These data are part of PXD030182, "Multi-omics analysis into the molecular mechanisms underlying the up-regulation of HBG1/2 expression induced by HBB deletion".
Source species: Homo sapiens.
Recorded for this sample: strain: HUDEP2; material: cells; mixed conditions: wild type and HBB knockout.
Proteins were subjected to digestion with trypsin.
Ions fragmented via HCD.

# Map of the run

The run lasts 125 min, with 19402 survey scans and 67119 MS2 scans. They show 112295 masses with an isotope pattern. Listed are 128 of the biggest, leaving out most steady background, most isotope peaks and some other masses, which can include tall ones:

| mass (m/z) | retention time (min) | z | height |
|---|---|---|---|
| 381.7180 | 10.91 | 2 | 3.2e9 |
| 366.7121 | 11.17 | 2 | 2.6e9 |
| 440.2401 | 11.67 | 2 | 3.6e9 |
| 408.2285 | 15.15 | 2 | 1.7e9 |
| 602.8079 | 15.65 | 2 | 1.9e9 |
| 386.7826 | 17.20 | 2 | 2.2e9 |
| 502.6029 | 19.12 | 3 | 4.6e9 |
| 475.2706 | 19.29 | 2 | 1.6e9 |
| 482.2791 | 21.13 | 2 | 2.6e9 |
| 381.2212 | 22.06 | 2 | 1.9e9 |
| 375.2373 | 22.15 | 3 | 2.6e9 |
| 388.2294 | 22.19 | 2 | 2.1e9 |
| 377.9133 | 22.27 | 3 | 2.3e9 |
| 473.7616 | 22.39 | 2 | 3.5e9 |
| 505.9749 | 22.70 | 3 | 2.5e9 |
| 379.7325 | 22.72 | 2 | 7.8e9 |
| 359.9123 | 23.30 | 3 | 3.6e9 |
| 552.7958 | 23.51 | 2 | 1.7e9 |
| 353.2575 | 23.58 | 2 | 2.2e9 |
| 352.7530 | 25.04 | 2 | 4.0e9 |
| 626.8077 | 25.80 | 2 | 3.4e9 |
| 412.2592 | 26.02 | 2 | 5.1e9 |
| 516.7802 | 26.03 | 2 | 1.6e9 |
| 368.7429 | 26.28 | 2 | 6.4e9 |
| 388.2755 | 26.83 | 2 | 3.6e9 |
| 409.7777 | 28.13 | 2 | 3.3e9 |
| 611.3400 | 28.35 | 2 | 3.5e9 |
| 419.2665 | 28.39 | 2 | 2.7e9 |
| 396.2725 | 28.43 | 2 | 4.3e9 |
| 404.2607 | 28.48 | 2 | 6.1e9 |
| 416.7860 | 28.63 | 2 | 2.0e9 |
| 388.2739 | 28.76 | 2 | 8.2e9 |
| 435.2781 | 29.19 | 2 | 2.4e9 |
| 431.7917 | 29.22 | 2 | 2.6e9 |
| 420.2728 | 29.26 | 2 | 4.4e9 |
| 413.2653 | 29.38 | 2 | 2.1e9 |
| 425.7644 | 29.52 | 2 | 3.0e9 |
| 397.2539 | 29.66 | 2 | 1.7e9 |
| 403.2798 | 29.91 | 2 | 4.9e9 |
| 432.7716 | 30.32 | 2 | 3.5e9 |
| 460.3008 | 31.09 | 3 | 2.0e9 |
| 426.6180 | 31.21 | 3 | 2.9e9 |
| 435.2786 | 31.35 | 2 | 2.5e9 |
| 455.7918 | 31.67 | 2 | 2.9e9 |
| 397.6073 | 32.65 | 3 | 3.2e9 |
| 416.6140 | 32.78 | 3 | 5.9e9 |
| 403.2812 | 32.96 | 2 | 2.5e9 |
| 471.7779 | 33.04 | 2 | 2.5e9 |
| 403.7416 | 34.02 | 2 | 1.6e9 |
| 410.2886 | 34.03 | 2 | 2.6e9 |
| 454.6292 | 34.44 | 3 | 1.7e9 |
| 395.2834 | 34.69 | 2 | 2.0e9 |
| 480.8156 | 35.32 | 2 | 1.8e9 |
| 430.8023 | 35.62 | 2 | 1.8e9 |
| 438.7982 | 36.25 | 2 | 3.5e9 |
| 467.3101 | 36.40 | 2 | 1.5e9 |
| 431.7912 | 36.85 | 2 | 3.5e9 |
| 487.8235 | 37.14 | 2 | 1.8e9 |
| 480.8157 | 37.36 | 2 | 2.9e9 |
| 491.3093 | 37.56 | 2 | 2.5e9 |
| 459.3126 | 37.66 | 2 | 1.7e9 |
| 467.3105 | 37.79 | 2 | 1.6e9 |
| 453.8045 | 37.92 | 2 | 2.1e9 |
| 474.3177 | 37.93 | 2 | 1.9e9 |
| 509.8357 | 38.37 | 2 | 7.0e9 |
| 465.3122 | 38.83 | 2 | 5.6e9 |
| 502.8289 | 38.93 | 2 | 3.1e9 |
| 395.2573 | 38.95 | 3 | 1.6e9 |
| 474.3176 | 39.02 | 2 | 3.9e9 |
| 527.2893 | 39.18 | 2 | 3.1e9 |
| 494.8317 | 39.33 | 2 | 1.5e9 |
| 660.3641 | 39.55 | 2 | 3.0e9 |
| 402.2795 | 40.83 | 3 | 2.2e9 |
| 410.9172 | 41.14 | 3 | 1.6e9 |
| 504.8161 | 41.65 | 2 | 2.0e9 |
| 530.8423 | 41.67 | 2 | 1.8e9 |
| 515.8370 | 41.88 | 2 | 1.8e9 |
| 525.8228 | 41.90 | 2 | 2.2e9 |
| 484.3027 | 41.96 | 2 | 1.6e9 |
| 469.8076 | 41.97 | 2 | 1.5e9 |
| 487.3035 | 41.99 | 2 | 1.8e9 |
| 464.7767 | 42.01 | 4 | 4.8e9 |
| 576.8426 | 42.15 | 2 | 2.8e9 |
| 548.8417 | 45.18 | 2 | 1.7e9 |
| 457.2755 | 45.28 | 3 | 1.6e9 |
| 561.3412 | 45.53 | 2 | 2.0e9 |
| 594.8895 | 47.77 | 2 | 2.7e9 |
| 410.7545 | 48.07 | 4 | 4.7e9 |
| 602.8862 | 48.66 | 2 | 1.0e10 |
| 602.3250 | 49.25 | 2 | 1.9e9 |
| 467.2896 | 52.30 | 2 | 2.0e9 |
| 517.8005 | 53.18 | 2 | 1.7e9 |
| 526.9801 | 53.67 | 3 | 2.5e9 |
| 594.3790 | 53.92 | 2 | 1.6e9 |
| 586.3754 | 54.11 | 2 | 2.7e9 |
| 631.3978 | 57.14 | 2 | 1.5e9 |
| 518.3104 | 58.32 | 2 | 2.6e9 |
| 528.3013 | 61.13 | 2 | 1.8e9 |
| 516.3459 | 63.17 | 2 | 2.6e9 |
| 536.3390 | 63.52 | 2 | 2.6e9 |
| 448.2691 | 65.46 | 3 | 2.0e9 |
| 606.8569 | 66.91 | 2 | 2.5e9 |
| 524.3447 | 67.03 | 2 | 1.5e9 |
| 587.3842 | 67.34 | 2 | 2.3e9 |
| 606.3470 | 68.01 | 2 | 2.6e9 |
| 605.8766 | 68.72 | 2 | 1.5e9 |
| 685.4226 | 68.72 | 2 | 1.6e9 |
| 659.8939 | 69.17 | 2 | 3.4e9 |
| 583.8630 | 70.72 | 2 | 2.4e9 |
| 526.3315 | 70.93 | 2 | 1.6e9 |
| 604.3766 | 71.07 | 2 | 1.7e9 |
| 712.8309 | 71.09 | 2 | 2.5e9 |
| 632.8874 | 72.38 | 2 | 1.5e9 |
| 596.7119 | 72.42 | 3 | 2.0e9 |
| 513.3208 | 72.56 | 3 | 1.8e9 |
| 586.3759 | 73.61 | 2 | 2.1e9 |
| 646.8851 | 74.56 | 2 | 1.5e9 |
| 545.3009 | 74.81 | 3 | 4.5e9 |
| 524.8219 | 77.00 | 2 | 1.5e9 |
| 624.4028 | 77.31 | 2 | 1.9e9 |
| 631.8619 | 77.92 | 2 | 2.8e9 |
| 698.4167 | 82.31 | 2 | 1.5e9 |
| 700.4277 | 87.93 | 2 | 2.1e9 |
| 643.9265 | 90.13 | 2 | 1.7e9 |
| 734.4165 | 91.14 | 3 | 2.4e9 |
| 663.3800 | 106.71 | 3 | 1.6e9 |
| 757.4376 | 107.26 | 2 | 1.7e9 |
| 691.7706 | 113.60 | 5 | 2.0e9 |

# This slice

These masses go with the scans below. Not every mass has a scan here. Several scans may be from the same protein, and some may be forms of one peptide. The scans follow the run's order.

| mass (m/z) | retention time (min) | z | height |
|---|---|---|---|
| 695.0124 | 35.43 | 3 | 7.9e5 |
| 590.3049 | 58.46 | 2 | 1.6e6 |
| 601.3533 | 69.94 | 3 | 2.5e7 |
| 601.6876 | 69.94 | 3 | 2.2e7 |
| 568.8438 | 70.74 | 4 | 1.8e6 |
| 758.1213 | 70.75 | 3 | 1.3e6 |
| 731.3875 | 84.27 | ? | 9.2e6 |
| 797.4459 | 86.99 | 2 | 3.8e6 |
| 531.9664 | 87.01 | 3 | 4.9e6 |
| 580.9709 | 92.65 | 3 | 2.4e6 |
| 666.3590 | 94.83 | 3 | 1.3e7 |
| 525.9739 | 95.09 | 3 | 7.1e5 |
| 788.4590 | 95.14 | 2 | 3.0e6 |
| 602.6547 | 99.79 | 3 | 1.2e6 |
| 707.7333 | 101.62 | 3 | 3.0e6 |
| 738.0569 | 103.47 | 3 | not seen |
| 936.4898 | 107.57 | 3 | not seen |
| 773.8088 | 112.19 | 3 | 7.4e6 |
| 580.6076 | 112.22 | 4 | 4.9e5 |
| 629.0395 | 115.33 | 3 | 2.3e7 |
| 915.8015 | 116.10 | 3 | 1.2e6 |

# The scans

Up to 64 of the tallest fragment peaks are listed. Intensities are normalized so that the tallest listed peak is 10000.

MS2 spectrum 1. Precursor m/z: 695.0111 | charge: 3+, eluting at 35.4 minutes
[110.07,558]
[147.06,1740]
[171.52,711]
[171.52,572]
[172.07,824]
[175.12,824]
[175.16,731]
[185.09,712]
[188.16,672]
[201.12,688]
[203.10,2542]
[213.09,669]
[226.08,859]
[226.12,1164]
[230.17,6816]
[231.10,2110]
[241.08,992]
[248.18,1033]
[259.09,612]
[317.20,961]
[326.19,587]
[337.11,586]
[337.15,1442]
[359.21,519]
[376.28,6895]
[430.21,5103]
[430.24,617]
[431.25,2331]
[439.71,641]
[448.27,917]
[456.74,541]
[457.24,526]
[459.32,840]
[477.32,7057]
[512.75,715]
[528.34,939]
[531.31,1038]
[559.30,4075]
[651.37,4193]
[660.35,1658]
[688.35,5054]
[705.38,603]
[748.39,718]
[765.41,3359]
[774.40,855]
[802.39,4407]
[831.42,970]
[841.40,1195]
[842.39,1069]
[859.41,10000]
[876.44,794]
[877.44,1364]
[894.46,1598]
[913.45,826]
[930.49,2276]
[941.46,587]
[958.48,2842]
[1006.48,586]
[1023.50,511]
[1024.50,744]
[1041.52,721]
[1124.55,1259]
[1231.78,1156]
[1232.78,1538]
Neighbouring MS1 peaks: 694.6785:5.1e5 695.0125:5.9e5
Labelled peaks: 859.41: b6+, 477.32: y2+, 376.28: y1+, 230.17: whole tag, 688.35: b4+, 802.39: b5+, 651.37: y3+, 559.30: b3+, 765.41: y4+, 958.48: b7+, 203.10: int(TE-CO), 431.25: b2+, 930.49: a7+, 231.10: int(TE), 660.35: a4+, 894.46: y5+, 877.44: y5-NH3+, 1124.55: y7+, 841.40: b6-H2O+, 842.39: b6-NH3+, 531.31: a3+, 241.08: int(EE-H2O), 831.42: a6+, 317.20: b1+, 774.40: a5+, 459.32: y2-H2O+, 172.07: int(NG), 876.44: y5-H2O+, 1024.50: y6+ 13C, 1041.52: b8-H2O+, 748.39: y4-NH3+, 201.12: int(VT), 213.09: int(TE-H2O), 259.09: int(EE), 326.19: y3++, 941.46: b7-NH3+, 1006.48: y6-NH3+, 1023.50: y6+
Leading candidate: [+229.1629]-SNQENGVTEENC[+71.0371]TK[+229.1629] picked at isotope +1 - 90%
From: Deubiquitinase MYSM1 (MYSM1, Q5VVJ2)

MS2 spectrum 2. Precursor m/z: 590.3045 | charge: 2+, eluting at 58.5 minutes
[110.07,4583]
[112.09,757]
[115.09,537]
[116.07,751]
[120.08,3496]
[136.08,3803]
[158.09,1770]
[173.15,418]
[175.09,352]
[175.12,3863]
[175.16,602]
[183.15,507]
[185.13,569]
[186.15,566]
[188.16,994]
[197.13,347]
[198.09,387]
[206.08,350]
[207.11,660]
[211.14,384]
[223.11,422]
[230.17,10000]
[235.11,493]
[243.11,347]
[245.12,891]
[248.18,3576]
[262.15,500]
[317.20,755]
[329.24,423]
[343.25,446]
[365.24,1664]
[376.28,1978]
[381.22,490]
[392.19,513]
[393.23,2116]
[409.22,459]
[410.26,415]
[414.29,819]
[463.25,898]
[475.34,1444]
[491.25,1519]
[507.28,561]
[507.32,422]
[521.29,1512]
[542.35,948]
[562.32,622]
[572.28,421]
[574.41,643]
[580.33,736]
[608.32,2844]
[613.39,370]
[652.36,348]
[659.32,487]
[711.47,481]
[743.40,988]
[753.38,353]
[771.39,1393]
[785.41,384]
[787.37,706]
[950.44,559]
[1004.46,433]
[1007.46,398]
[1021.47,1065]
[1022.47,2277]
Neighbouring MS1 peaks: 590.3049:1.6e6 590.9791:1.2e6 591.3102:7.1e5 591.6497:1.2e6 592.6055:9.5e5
Labelled peaks: 230.17: whole tag, 175.12: y1+, 136.08: imm(Y), 120.08: imm(F), 608.32: b3+, 393.23: b1+, 158.09: y1-NH3+, 365.24: a1+, 521.29: b2+, 771.39: b4+, 743.40: a4+, 245.12: y2-NH3+, 112.09: imm(R-NH3), 580.33: a3+, 787.37: y6+, 392.19: y3-NH3+, 262.15: y2+, 659.32: y5+, 409.22: y3+, 572.28: y4+, 753.38: b4-H2O+
Leading candidate: [+229.1629]-YQSYFSR - 99%
From: Deubiquitinase MYSM1 (MYSM1, Q5VVJ2)

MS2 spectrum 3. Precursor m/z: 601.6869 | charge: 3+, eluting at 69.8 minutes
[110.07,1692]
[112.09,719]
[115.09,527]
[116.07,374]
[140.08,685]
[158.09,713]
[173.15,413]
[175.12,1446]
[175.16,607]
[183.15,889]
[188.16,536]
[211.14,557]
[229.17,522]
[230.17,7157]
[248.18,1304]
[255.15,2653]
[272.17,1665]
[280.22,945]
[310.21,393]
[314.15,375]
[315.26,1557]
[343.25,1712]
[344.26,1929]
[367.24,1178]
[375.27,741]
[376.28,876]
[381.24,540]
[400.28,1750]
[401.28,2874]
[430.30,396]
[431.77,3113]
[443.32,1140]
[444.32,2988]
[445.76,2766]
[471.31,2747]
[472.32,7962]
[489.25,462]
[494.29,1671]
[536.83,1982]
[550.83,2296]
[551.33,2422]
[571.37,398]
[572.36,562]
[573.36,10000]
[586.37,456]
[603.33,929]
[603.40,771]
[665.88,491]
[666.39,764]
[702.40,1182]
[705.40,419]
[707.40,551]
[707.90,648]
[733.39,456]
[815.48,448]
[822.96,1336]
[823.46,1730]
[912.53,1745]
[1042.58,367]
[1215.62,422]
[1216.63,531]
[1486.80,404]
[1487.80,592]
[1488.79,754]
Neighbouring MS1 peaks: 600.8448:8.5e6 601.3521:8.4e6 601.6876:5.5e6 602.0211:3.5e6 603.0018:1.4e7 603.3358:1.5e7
Labelled peaks: 230.17: whole tag, 445.76: b3++, 255.15: y2-NH3+, 551.33: b5++ 13C, 550.83: b5++, 912.53: y8+, 494.29: b4++, 272.17: y2+, 175.12: y1+, 702.40: y6+, 603.33: y5+, 666.39: b7++ 13C, 112.09: imm(R-NH3), 158.09: y1-NH3+, 707.90: b8-H2O++ 13C, 707.40: b8-H2O++, 381.24: b2++, 1216.63: y10+ 13C, 665.88: b7++, 815.48: y7+, 1215.62: y10+, 310.21: int(PIV)
Leading candidate: [+229.1629]-K[+229.1629]C[+71.0371]EPIVMTVPR picked at isotope +1 - 90%
From: Coronin-1B (CORO1B, Q9BR76)

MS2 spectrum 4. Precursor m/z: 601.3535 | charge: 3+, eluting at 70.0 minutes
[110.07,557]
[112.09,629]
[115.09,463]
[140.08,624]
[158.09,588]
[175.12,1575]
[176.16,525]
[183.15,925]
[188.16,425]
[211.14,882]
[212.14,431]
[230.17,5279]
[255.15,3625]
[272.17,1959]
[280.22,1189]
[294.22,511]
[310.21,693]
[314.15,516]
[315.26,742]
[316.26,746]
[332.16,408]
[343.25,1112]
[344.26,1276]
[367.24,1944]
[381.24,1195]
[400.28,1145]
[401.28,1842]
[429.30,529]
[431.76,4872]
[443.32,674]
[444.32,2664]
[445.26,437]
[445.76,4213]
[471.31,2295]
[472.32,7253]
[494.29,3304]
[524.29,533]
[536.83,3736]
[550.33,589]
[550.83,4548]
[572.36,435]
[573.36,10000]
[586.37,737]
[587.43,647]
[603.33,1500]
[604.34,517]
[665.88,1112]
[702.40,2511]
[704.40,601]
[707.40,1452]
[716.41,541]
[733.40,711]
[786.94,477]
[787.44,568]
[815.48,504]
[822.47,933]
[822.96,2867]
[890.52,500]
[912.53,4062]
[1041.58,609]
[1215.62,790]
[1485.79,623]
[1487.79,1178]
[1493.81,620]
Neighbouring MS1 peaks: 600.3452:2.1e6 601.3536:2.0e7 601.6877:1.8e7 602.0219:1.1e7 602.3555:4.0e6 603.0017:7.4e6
Labelled peaks: 230.17: whole tag, 550.83: b5++, 445.76: b3++, 912.53: y8+, 255.15: y2-NH3+, 494.29: b4++, 702.40: y6+, 272.17: y2+, 175.12: y1+, 603.33: y5+, 707.40: b8-H2O++, 381.24: b2++, 665.88: b7++, 1215.62: y10+, 310.21: int(PIV), 587.43: b1+, 112.09: imm(R-NH3), 1041.58: y9+, 158.09: y1-NH3+, 716.41: b8++, 314.15: int(VMT-H2O), 294.22: b1++, 815.48: y7+, 890.52: b3+, 332.16: int(VMT)
Leading candidate: [+229.1629]-K[+229.1629]C[+71.0371]EPIVMTVPR - 90%
From: Coronin-1B (CORO1B, Q9BR76)

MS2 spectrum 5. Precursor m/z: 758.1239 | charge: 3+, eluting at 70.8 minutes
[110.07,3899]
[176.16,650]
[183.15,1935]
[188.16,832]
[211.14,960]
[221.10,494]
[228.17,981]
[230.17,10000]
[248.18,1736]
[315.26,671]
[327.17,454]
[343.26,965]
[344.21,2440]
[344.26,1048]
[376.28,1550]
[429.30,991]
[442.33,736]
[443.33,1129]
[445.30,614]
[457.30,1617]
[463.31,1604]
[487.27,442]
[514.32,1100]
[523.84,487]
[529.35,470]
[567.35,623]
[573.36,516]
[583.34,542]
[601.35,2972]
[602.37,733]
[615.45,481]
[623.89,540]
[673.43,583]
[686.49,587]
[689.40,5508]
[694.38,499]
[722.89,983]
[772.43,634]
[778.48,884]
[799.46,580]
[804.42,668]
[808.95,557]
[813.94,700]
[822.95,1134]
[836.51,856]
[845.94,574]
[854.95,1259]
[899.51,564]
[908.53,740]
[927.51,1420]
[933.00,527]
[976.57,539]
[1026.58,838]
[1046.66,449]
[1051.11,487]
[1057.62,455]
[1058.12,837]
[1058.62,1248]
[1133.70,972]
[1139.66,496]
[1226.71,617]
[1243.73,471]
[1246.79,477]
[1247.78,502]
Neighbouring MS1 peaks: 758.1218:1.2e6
Labelled peaks: 230.17: whole tag, 689.40: y4+, 601.35: b4+, 344.21: b1+, 457.30: b2+, 463.31: y2+, 376.28: y1+, 927.51: b7+, 514.32: b3+, 429.30: a2+, 1133.70: y6+, 836.51: y11++, 1026.58: b8+, 908.53: y13++, 567.35: y6++, 1226.71: b10+, 445.30: y2-H2O+, 673.43: y8++, 799.46: b6+, 583.34: b4-H2O+, 623.89: y7++, 573.36: a4+, 1247.78: y7+ 13C, 1139.66: b9+, 523.84: y5++, 1246.79: y7+, 327.17: int(PTQ), 1046.66: y5+
Leading candidate: [+229.1629]-NLGSPTQVISK[+229.1629]PESK[+229.1629] - 99%
From: TERF1-interacting nuclear factor 2 (TINF2, Q9BSI4)

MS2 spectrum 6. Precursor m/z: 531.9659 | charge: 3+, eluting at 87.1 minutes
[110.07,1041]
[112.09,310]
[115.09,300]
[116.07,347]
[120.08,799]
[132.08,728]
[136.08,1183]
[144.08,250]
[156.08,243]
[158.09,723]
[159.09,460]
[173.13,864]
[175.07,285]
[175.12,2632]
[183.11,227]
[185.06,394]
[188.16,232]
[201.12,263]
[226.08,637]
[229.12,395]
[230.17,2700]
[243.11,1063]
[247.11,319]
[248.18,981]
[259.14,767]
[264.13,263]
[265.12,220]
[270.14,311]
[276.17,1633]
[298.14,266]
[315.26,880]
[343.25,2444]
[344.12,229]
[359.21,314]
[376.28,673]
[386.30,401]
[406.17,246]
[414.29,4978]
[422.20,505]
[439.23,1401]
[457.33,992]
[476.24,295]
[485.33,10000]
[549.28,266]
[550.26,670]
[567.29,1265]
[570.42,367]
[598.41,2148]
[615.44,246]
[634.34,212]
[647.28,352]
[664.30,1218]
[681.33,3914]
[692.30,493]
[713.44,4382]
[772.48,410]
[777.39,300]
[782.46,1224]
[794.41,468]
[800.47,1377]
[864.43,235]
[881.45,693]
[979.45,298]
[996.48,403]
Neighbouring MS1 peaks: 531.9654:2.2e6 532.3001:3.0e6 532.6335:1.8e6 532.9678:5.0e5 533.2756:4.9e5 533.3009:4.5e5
Labelled peaks: 485.33: b3+, 414.29: b2+, 713.44: b5+, 681.33: y5+, 230.17: whole tag, 175.12: y1+, 343.25: b1+, 598.41: b4+, 276.17: y2+, 439.23: y3+, 800.47: b6+, 567.29: y4+, 782.46: b6-H2O+, 664.30: y5-NH3+, 136.08: imm(Y), 243.11: int(NQ), 457.33: a3+, 315.26: a1+, 173.13: int(SL-CO), 259.14: y2-NH3+, 158.09: y1-NH3+, 881.45: y7+, 550.26: y4-NH3+, 422.20: y3-NH3+, 794.41: y6+, 772.48: a6+, 996.48: y8+, 386.30: a2+, 229.12: int(ID), 570.42: a4+, 247.11: int(YT-H2O), 112.09: imm(R-NH3), 777.39: y6-NH3+, 979.45: y8-NH3+, 549.28: y4-H2O+, 201.12: int(SL), 406.17: int(NQY), 864.43: y7-NH3+, 183.11: int(SL-H2O), 265.12: int(YT)
Leading candidate: [+229.1629]-IAAIDSLNQYTR - 99%
From: Kynurenine--oxoglutarate transaminase 3 (KYAT3, Q6YP21)

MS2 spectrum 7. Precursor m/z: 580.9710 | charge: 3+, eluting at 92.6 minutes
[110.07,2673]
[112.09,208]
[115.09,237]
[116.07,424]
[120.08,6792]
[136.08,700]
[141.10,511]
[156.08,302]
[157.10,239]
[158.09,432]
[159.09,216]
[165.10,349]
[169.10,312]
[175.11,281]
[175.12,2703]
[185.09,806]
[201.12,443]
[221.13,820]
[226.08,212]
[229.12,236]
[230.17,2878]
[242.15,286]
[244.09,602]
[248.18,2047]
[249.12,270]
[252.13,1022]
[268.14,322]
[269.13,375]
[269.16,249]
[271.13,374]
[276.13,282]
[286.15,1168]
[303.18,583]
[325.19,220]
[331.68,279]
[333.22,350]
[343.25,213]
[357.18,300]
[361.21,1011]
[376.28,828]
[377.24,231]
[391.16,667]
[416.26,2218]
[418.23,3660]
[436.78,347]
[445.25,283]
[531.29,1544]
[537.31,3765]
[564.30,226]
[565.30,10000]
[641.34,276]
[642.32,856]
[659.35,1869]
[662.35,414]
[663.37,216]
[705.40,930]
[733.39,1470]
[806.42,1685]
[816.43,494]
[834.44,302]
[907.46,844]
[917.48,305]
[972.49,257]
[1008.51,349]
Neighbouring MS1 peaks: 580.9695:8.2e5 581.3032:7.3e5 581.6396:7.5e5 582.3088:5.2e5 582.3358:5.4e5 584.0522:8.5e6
Labelled peaks: 565.30: b3+, 120.08: imm(F), 537.31: a3+, 418.23: b2+, 230.17: whole tag, 175.12: y1+, 416.26: y3+, 659.35: y5+, 806.42: y6+, 531.29: y4+, 733.39: b5+, 286.15: y2-NH3+, 361.21: b1+, 705.40: a5+, 642.32: y5-NH3+, 907.46: y7+, 221.13: int(TF-CO), 391.16: int(FQD), 244.09: int(QD), 303.18: y2+, 141.10: int(PA-CO), 816.43: b6-H2O+, 201.12: int(DI-CO), 158.09: y1-NH3+, 662.35: b4+, 333.22: a1+, 1008.51: y8+, 169.10: int(PA), 917.48: b7-H2O+, 834.44: b6+, 357.18: int(QDI), 242.15: int(IQ), 276.13: int(FQ), 641.34: y5-H2O+, 249.12: int(TF), 229.12: int(DI), 112.09: imm(R-NH3)
Leading candidate: [+229.1629]-MGFPATTFQDIQR - 99%
From: Conserved oligomeric Golgi complex subunit 4 (COG4, Q9H9E3)

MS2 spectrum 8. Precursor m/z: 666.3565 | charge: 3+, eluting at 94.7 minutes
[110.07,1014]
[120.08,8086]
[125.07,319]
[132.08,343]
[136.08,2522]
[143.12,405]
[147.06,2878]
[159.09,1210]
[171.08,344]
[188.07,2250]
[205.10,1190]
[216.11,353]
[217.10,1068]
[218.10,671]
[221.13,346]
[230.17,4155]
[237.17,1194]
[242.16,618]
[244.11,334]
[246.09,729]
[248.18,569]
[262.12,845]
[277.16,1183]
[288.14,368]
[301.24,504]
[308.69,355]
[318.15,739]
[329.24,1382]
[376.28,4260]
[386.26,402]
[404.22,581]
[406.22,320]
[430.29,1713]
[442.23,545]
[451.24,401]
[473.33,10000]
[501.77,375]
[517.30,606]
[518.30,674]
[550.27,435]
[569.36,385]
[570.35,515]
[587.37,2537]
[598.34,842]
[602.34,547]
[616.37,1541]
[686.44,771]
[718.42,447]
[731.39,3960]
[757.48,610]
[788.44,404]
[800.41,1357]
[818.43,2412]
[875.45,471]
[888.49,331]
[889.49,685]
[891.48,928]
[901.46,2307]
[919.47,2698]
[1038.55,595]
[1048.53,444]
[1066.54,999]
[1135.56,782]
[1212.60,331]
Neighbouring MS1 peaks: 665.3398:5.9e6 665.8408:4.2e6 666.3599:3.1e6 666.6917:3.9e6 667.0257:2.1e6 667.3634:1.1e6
Labelled peaks: 473.33: y2+, 120.08: imm(F), 376.28: y1+, 230.17: whole tag, 731.39: b4+, 919.47: b6+, 587.37: y3+, 818.43: b5+, 901.46: b6-H2O+, 430.29: b2+, 616.37: b3+, 329.24: b1+, 800.41: b5-H2O+, 159.09: imm(W), 237.17: y2++, 1066.54: b7+, 891.48: a6+, 686.44: y4+, 246.09: int(C[+71.0371]A), 218.10: int(C[+71.0371]A-CO), 757.48: y5+, 1038.55: a7+, 570.35: y3-NH3+, 301.24: a1+, 1048.53: b7-H2O+, 569.36: y3-H2O+, 288.14: int(TW)
Leading candidate: [+229.1629]-VTWDSTFC[+71.0371]AVNPK[+229.1629] - 90%
From: Coronin-1B (CORO1B, Q9BR76)

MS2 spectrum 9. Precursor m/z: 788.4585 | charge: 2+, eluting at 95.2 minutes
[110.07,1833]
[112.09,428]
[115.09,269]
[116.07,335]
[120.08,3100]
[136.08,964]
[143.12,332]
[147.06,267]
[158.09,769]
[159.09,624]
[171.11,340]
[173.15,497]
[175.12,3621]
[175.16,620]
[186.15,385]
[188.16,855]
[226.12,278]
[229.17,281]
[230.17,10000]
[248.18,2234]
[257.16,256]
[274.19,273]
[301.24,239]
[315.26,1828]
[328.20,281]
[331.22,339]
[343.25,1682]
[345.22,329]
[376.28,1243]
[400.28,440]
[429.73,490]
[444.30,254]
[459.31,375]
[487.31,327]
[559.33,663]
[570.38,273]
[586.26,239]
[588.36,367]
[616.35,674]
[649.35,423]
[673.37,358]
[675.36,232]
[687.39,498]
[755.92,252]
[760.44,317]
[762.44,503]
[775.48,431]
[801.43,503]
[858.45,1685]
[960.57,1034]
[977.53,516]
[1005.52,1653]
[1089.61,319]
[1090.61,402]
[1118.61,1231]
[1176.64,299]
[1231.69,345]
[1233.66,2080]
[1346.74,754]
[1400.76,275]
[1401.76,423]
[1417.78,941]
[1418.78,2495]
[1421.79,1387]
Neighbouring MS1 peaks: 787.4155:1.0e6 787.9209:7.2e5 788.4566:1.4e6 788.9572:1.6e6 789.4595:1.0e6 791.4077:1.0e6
Labelled peaks: 230.17: whole tag, 175.12: y1+, 120.08: imm(F), 1233.66: y12+, 315.26: a1+, 858.45: b7+, 343.25: b1+, 1005.52: b8+, 1118.61: b9+, 960.57: y9+, 158.09: y1-NH3+, 616.35: b4+, 977.53: a8+, 801.43: b6+, 400.28: b2+, 775.48: y7+, 112.09: imm(R-NH3), 1090.61: a9+, 459.31: a3+, 588.36: a4+, 673.37: b5+, 1231.69: b10+, 171.11: int(AV), 143.12: int(AV-CO), 345.22: y3+, 487.31: b3+, 1089.61: y10+, 1176.64: y11+, 328.20: y3-NH3+, 274.19: y2+, 257.16: y2-NH3+
Leading candidate: [+229.1629]-IGSEGQGFLIAVR - 99%
From: Isobutyryl-CoA dehydrogenase, mitochondrial (ACAD8, Q9UKU7)

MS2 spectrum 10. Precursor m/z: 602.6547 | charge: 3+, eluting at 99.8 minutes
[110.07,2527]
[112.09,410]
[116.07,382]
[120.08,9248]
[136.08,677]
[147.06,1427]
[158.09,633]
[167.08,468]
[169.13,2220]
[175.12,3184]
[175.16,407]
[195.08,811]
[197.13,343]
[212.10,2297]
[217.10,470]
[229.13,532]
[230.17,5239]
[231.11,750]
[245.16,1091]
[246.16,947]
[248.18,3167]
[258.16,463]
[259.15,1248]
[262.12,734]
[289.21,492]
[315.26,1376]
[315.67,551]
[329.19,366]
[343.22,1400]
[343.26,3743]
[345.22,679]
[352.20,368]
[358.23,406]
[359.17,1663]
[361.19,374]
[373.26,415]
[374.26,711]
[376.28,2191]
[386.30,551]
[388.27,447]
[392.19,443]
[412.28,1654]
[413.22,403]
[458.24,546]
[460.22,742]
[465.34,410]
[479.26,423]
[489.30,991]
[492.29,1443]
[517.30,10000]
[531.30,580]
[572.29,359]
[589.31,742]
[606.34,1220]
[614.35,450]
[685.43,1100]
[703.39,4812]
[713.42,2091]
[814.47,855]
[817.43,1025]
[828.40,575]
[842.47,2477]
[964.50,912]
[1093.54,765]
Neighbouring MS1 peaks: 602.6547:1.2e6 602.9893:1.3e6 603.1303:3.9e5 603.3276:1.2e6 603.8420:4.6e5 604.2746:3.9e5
Labelled peaks: 517.30: b2+, 120.08: imm(F), 230.17: whole tag, 703.39: y6+, 343.26: b1+, 175.12: y1+, 842.47: b5+, 212.10: int(NP), 169.13: int(PV-CO), 713.42: b4+, 359.17: int(FNP), 492.29: y4+, 315.26: a1+, 606.34: y5+, 685.43: a4+, 817.43: y7+, 489.30: a2+, 246.16: y2+, 964.50: y8+, 814.47: a5+, 1093.54: y9+, 589.31: y5-NH3+, 262.12: int(FN), 345.22: y3+, 158.09: y1-NH3+, 458.24: int(PNFV), 229.13: y2-NH3+, 614.35: b3+, 112.09: imm(R-NH3), 361.19: int(NFV), 352.20: y6++, 197.13: int(PV)
Leading candidate: [+229.1629]-IC[+71.0371]PVEFNPNFVAR - 90%
From: Multifunctional methyltransferase subunit TRM112-like protein (TRMT112, Q9UI30)

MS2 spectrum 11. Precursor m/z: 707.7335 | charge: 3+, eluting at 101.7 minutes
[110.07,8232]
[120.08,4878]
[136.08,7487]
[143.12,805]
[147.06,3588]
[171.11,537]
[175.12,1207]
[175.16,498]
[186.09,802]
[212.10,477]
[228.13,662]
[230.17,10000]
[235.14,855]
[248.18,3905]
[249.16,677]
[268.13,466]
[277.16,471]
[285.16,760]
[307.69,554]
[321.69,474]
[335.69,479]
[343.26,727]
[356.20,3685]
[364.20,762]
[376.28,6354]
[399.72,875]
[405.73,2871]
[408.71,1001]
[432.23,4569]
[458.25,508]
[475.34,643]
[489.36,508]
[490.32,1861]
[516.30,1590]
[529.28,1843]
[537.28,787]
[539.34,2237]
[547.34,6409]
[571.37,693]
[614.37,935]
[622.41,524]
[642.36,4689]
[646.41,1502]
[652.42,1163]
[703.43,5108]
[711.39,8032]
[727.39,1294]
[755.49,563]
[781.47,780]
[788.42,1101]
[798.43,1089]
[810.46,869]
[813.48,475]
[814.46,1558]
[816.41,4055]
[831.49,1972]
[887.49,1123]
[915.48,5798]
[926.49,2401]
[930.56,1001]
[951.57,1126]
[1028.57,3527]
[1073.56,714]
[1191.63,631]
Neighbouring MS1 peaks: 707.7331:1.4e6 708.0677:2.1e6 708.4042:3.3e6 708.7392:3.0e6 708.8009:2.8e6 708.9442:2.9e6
Labelled peaks: 230.17: whole tag, 136.08: imm(Y), 547.34: y3+, 376.28: y1+, 915.48: b6+, 703.43: y5+, 642.36: b4+, 432.23: b2+, 816.41: b5+, 1028.57: b7+, 831.49: y6+, 490.32: y2+, 529.28: b3+, 814.46: y6-NH3+, 646.41: y4+, 887.49: a6+, 788.42: a5+, 930.56: y7+, 614.37: a4+, 186.09: int(QG), 285.16: int(VQG), 249.16: int(LY-CO), 228.13: int(VQ), 1191.63: b8+, 277.16: int(LY)
Leading candidate: [+229.1629]-SDPIC[+71.0371]VLYVQGVGNK[+229.1629] - 90%
From: Copine-8 (CPNE8, Q86YQ8)

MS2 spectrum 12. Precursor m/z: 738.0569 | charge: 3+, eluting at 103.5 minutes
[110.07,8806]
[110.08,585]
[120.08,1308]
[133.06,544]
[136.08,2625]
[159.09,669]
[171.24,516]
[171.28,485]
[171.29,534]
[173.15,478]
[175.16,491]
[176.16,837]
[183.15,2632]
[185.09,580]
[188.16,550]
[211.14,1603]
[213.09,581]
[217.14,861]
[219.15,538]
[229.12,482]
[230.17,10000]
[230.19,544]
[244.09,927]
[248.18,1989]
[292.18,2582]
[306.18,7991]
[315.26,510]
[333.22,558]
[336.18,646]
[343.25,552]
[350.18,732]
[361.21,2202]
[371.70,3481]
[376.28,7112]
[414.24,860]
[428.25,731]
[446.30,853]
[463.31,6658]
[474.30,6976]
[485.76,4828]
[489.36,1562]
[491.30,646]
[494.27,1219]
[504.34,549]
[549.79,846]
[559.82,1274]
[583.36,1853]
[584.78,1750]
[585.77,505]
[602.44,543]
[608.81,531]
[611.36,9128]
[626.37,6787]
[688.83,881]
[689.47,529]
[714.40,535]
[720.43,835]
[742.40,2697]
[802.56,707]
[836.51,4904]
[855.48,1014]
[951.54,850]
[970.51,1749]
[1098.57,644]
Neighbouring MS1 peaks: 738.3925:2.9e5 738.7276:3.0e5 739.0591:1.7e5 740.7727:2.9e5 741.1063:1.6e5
Labelled peaks: 230.17: whole tag, 611.36: b3+, 110.07: imm(H), 306.18: b3++, 376.28: y1+, 474.30: b2+, 626.37: y3+, 463.31: y2+, 836.51: y5+, 485.76: b6++, 371.70: b4++, 742.40: b4+, 183.15: int(PL-CO), 136.08: imm(Y), 361.21: b1+, 583.36: a3+, 970.51: b6+, 211.14: int(PL), 855.48: b5+, 244.09: int(DQ), 688.83: b9++, 446.30: a2+, 951.54: y6+, 549.79: b7++, 428.25: b5++, 1098.57: b7+, 213.09: int(DP), 185.09: int(DP-CO), 333.22: a1+, 714.40: a4+, 229.12: int(ID)
Leading candidate: [+229.1629]-MLHMIDQYDPLYSK[+229.1629] - 99%
From: Volume-regulated anion channel subunit LRRC8C (LRRC8C, Q8TDW0)

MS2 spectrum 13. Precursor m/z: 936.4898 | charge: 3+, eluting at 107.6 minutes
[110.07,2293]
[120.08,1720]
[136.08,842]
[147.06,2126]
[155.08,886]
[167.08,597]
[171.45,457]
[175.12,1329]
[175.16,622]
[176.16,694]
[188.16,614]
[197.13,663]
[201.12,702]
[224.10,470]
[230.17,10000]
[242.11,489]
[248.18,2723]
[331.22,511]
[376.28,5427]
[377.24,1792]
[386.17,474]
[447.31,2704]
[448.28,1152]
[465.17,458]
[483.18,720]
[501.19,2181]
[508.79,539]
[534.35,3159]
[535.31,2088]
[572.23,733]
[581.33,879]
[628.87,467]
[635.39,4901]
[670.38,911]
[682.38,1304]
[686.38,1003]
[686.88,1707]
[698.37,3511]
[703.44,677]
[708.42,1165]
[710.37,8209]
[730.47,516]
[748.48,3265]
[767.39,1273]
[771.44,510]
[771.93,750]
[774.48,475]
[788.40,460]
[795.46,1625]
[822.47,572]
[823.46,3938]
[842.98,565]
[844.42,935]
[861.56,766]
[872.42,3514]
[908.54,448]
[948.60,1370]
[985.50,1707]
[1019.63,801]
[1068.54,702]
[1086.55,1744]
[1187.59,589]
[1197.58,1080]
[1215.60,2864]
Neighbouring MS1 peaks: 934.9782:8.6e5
Labelled peaks: 230.17: whole tag, 376.28: y1+, 635.39: y4+, 872.42: b5+, 698.37: b4+, 748.48: y5+, 534.35: y3+, 1215.60: b8+, 447.31: y2+, 501.19: int(PGSGSD), 535.31: b3+, 377.24: b1+, 1086.55: b7+, 120.08: imm(F), 985.50: b6+, 948.60: y7+, 448.28: b2+, 1197.58: b8-H2O+, 844.42: a5+, 670.38: a4+, 155.08: int(PG), 136.08: imm(Y), 1019.63: y8+, 861.56: y6+, 1068.54: b7-H2O+, 201.12: int(SL), 1187.59: a8+, 730.47: y5-H2O+, 242.11: int(PGS), 386.17: int(PGSGS), 224.10: int(PGS-H2O)
Leading candidate: [+229.1629]-FASYC[+71.0371]LTEPGSGSDAASLLTSAK[+229.1629] picked at isotope +2 - 90%
From: Isobutyryl-CoA dehydrogenase, mitochondrial (ACAD8, Q9UKU7)

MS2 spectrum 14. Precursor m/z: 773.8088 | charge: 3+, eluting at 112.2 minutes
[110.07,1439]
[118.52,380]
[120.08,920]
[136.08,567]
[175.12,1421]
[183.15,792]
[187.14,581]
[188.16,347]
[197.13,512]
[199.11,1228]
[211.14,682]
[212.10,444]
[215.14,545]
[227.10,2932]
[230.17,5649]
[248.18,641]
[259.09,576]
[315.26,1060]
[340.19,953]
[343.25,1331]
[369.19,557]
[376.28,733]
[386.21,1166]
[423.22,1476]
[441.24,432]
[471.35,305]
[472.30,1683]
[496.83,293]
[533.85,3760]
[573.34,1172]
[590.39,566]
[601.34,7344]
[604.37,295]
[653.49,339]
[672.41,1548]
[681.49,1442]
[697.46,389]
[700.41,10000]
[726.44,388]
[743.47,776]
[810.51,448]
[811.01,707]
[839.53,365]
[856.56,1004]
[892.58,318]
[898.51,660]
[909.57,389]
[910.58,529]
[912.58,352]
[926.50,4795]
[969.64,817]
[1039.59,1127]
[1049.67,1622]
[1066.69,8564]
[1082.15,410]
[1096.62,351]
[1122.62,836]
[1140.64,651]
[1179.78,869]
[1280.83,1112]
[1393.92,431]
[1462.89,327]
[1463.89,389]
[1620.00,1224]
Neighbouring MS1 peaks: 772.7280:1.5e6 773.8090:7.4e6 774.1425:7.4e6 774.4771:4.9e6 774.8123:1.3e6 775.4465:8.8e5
Labelled peaks: 700.41: b4+, 1066.69: y7+, 601.34: b3+, 230.17: whole tag, 926.50: b6+, 533.85: y7++, 227.10: int(PE), 472.30: b2+, 1049.67: y7-NH3+, 672.41: a4+, 681.49: int(PIIK[+229.1629]), 175.12: y1+, 343.25: b1+, 199.11: int(PE-CO), 1620.00: y12+, 573.34: a3+, 386.21: y3+, 1039.59: b7+, 1280.83: y9+, 315.26: a1+, 856.56: y5+, 340.19: int(PEL), 1179.78: y8+, 1122.62: b8-H2O+, 969.64: y6+, 183.15: int(LP-CO), 743.47: y4+, 811.01: y12++ 13C, 211.14: int(LP), 898.51: a6+, 1140.64: b8+, 187.14: int(LT-CO), 259.09: int(EE), 590.39: y8++, 369.19: y3-NH3+, 215.14: int(LT), 197.13: int(VP), 810.51: y12++, 212.10: int(PN), 441.24: int(PELT), 1393.92: y10+, 697.46: y10++, 726.44: y4-NH3+, 839.53: y5-NH3+, 892.58: int(PIIK[+229.1629]PN), 471.35: int(IK[+229.1629])
Leading candidate: [+229.1629]-IEEVPELTLPIIK[+229.1629]PNR - 99%
From: PR domain zinc finger protein 10 (PRDM10, Q9NQV6)

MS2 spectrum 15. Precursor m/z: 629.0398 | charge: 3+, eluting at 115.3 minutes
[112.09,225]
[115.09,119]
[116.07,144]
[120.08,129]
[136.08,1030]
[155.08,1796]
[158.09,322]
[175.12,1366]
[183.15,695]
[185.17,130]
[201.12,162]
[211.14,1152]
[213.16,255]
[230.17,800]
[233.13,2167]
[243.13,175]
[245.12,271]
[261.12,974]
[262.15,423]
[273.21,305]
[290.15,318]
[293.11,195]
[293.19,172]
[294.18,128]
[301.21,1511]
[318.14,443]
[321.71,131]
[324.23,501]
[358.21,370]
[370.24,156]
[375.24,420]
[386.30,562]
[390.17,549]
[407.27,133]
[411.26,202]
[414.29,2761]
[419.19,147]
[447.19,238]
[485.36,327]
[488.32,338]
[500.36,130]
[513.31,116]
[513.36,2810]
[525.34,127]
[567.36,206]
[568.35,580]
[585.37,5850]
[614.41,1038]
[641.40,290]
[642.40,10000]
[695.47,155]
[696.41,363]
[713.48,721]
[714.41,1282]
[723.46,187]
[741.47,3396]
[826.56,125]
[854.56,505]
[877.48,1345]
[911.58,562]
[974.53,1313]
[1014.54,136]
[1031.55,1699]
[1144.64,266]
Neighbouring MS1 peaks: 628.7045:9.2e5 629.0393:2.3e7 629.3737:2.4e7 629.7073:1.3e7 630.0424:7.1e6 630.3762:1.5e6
Labelled peaks: 642.40: b4+, 585.37: y5+, 741.47: b5+, 513.36: b3+, 414.29: b2+, 233.13: int(PY-CO), 155.08: int(GP), 1031.55: y9+, 301.21: b1+, 175.12: y1+, 877.48: y7+, 974.53: y8+, 714.41: y6+, 211.14: int(PL), 614.41: a4+, 136.08: imm(Y), 261.12: int(PY), 230.17: whole tag, 713.48: a5+, 183.15: int(PL-CO), 568.35: y5-NH3+, 386.30: a2+, 911.58: b7+, 390.17: int(PYE), 854.56: b6+, 324.23: int(PLL), 318.14: int(GPY), 262.15: y2+, 375.24: y3+, 358.21: y3-NH3+, 696.41: y6-H2O+, 488.32: y4+, 485.36: a3+, 158.09: y1-NH3+, 273.21: a1+, 245.12: y2-NH3+, 1144.64: y10+, 213.16: int(LV), 447.19: int(GPYE), 112.09: imm(R-NH3), 567.36: y5-H2O+, 411.26: int(PLLS), 293.11: int(YE), 723.46: b5-H2O+, 293.19: y5++, 201.12: int(LS), 185.17: int(LV-CO), 826.56: a6+
Leading candidate: [+229.1629]-ALVEVLGPYEPLLSR - 99%
From: Reticulophagy regulator 3 (RETREG3, Q86VR2)

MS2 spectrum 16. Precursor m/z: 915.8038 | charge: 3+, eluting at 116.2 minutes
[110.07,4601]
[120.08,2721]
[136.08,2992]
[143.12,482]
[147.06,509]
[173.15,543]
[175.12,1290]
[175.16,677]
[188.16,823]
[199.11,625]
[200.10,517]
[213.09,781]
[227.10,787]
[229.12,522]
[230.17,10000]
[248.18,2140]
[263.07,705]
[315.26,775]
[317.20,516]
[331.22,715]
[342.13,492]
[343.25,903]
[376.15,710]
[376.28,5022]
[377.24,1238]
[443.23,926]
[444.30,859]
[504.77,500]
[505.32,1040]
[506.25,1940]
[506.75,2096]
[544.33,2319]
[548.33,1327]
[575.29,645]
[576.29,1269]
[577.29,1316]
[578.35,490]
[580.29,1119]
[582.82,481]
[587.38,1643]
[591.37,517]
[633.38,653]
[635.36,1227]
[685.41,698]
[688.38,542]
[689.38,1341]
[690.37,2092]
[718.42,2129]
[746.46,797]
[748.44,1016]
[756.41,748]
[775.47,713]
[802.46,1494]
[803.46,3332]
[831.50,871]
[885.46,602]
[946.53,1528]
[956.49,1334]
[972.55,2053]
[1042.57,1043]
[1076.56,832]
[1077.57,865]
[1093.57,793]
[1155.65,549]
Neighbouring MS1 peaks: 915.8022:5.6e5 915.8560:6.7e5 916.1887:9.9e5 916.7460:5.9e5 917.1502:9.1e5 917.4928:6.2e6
Labelled peaks: 230.17: whole tag, 376.28: y1+, 136.08: imm(Y), 120.08: imm(F), 718.42: b4+, 972.55: y6+, 587.38: b3+, 946.53: b6+, 377.24: b1+, 505.32: y2+, 831.50: b5+, 746.46: y4+, 1093.57: b7+, 376.15: int(LDM[+15.9949]), 633.38: y3+
Leading candidate: [+229.1629]-FPLMLDM[+15.9949]YELC[+71.0371]TPELQEK[+229.1629] - 90%
From: Ubiquitin carboxyl-terminal hydrolase 14 (USP14, P54578)

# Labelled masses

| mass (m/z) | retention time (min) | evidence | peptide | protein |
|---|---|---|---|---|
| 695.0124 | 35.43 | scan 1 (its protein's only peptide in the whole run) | [+229.1629]-SNQENGVTEENC[+71.0371]TK[+229.1629] picked at isotope +1 | MYSM1 (rests on one peptide) |
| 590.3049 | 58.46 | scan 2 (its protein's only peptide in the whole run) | [+229.1629]-YQSYFSR | MYSM1 (rests on one peptide) |
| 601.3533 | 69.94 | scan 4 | [+229.1629]-K[+229.1629]C[+71.0371]EPIVMTVPR | CORO1B |
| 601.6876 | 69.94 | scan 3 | [+229.1629]-K[+229.1629]C[+71.0371]EPIVMTVPR picked at isotope +1 | CORO1B |
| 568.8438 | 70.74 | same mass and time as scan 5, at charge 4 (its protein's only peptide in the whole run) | [+229.1629]-NLGSPTQVISK[+229.1629]PESK[+229.1629] | TINF2 (rests on one peptide) |
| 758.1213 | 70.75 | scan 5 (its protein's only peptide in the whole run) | [+229.1629]-NLGSPTQVISK[+229.1629]PESK[+229.1629] | TINF2 (rests on one peptide) |
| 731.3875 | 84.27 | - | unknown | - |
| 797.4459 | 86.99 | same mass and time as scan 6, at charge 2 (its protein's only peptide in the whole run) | [+229.1629]-IAAIDSLNQYTR | KYAT3 (rests on one peptide) |
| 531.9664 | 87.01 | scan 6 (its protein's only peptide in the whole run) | [+229.1629]-IAAIDSLNQYTR | KYAT3 (rests on one peptide) |
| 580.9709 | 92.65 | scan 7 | [+229.1629]-MGFPATTFQDIQR | COG4 |
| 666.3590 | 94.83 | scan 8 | [+229.1629]-VTWDSTFC[+71.0371]AVNPK[+229.1629] | CORO1B |
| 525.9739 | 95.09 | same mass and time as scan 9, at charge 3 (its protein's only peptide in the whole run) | [+229.1629]-IGSEGQGFLIAVR | ACAD8 (rests on one peptide) |
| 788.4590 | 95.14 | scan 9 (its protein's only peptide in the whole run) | [+229.1629]-IGSEGQGFLIAVR | ACAD8 (rests on one peptide) |
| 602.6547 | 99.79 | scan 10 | [+229.1629]-IC[+71.0371]PVEFNPNFVAR | TRMT112 |
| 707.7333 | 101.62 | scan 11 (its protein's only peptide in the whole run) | [+229.1629]-SDPIC[+71.0371]VLYVQGVGNK[+229.1629] | CPNE8 (rests on one peptide) |
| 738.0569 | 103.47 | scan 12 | [+229.1629]-MLHMIDQYDPLYSK[+229.1629] | LRRC8C |
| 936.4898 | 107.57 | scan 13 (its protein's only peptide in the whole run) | [+229.1629]-FASYC[+71.0371]LTEPGSGSDAASLLTSAK[+229.1629] picked at isotope +2 | ACAD8 (rests on one peptide) |
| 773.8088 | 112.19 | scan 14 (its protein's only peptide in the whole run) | [+229.1629]-IEEVPELTLPIIK[+229.1629]PNR | PRDM10 (rests on one peptide) |
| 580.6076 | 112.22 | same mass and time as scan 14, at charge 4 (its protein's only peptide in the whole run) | [+229.1629]-IEEVPELTLPIIK[+229.1629]PNR | PRDM10 (rests on one peptide) |
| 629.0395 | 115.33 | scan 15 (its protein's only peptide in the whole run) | [+229.1629]-ALVEVLGPYEPLLSR | RETREG3 (rests on one peptide) |
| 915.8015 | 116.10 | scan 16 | [+229.1629]-FPLMLDM[+15.9949]YELC[+71.0371]TPELQEK[+229.1629] | USP14 |

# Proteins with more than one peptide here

- Scans 1 and 2: 2 peptides of Deubiquitinase MYSM1 (MYSM1, Q5VVJ2). These scans cover residues 676-682 and 811-824 of its 828 residues.
- Scans 3, 4 and 8: 2 peptides of Coronin-1B (CORO1B, Q9BR76). These scans cover residues 34-46 and 344-354 of its 489 residues.
- Scans 9 and 13: 2 peptides of Isobutyryl-CoA dehydrogenase, mitochondrial (ACAD8, Q9UKU7). These scans cover residues 155-177 and 259-271 of its 415 residues.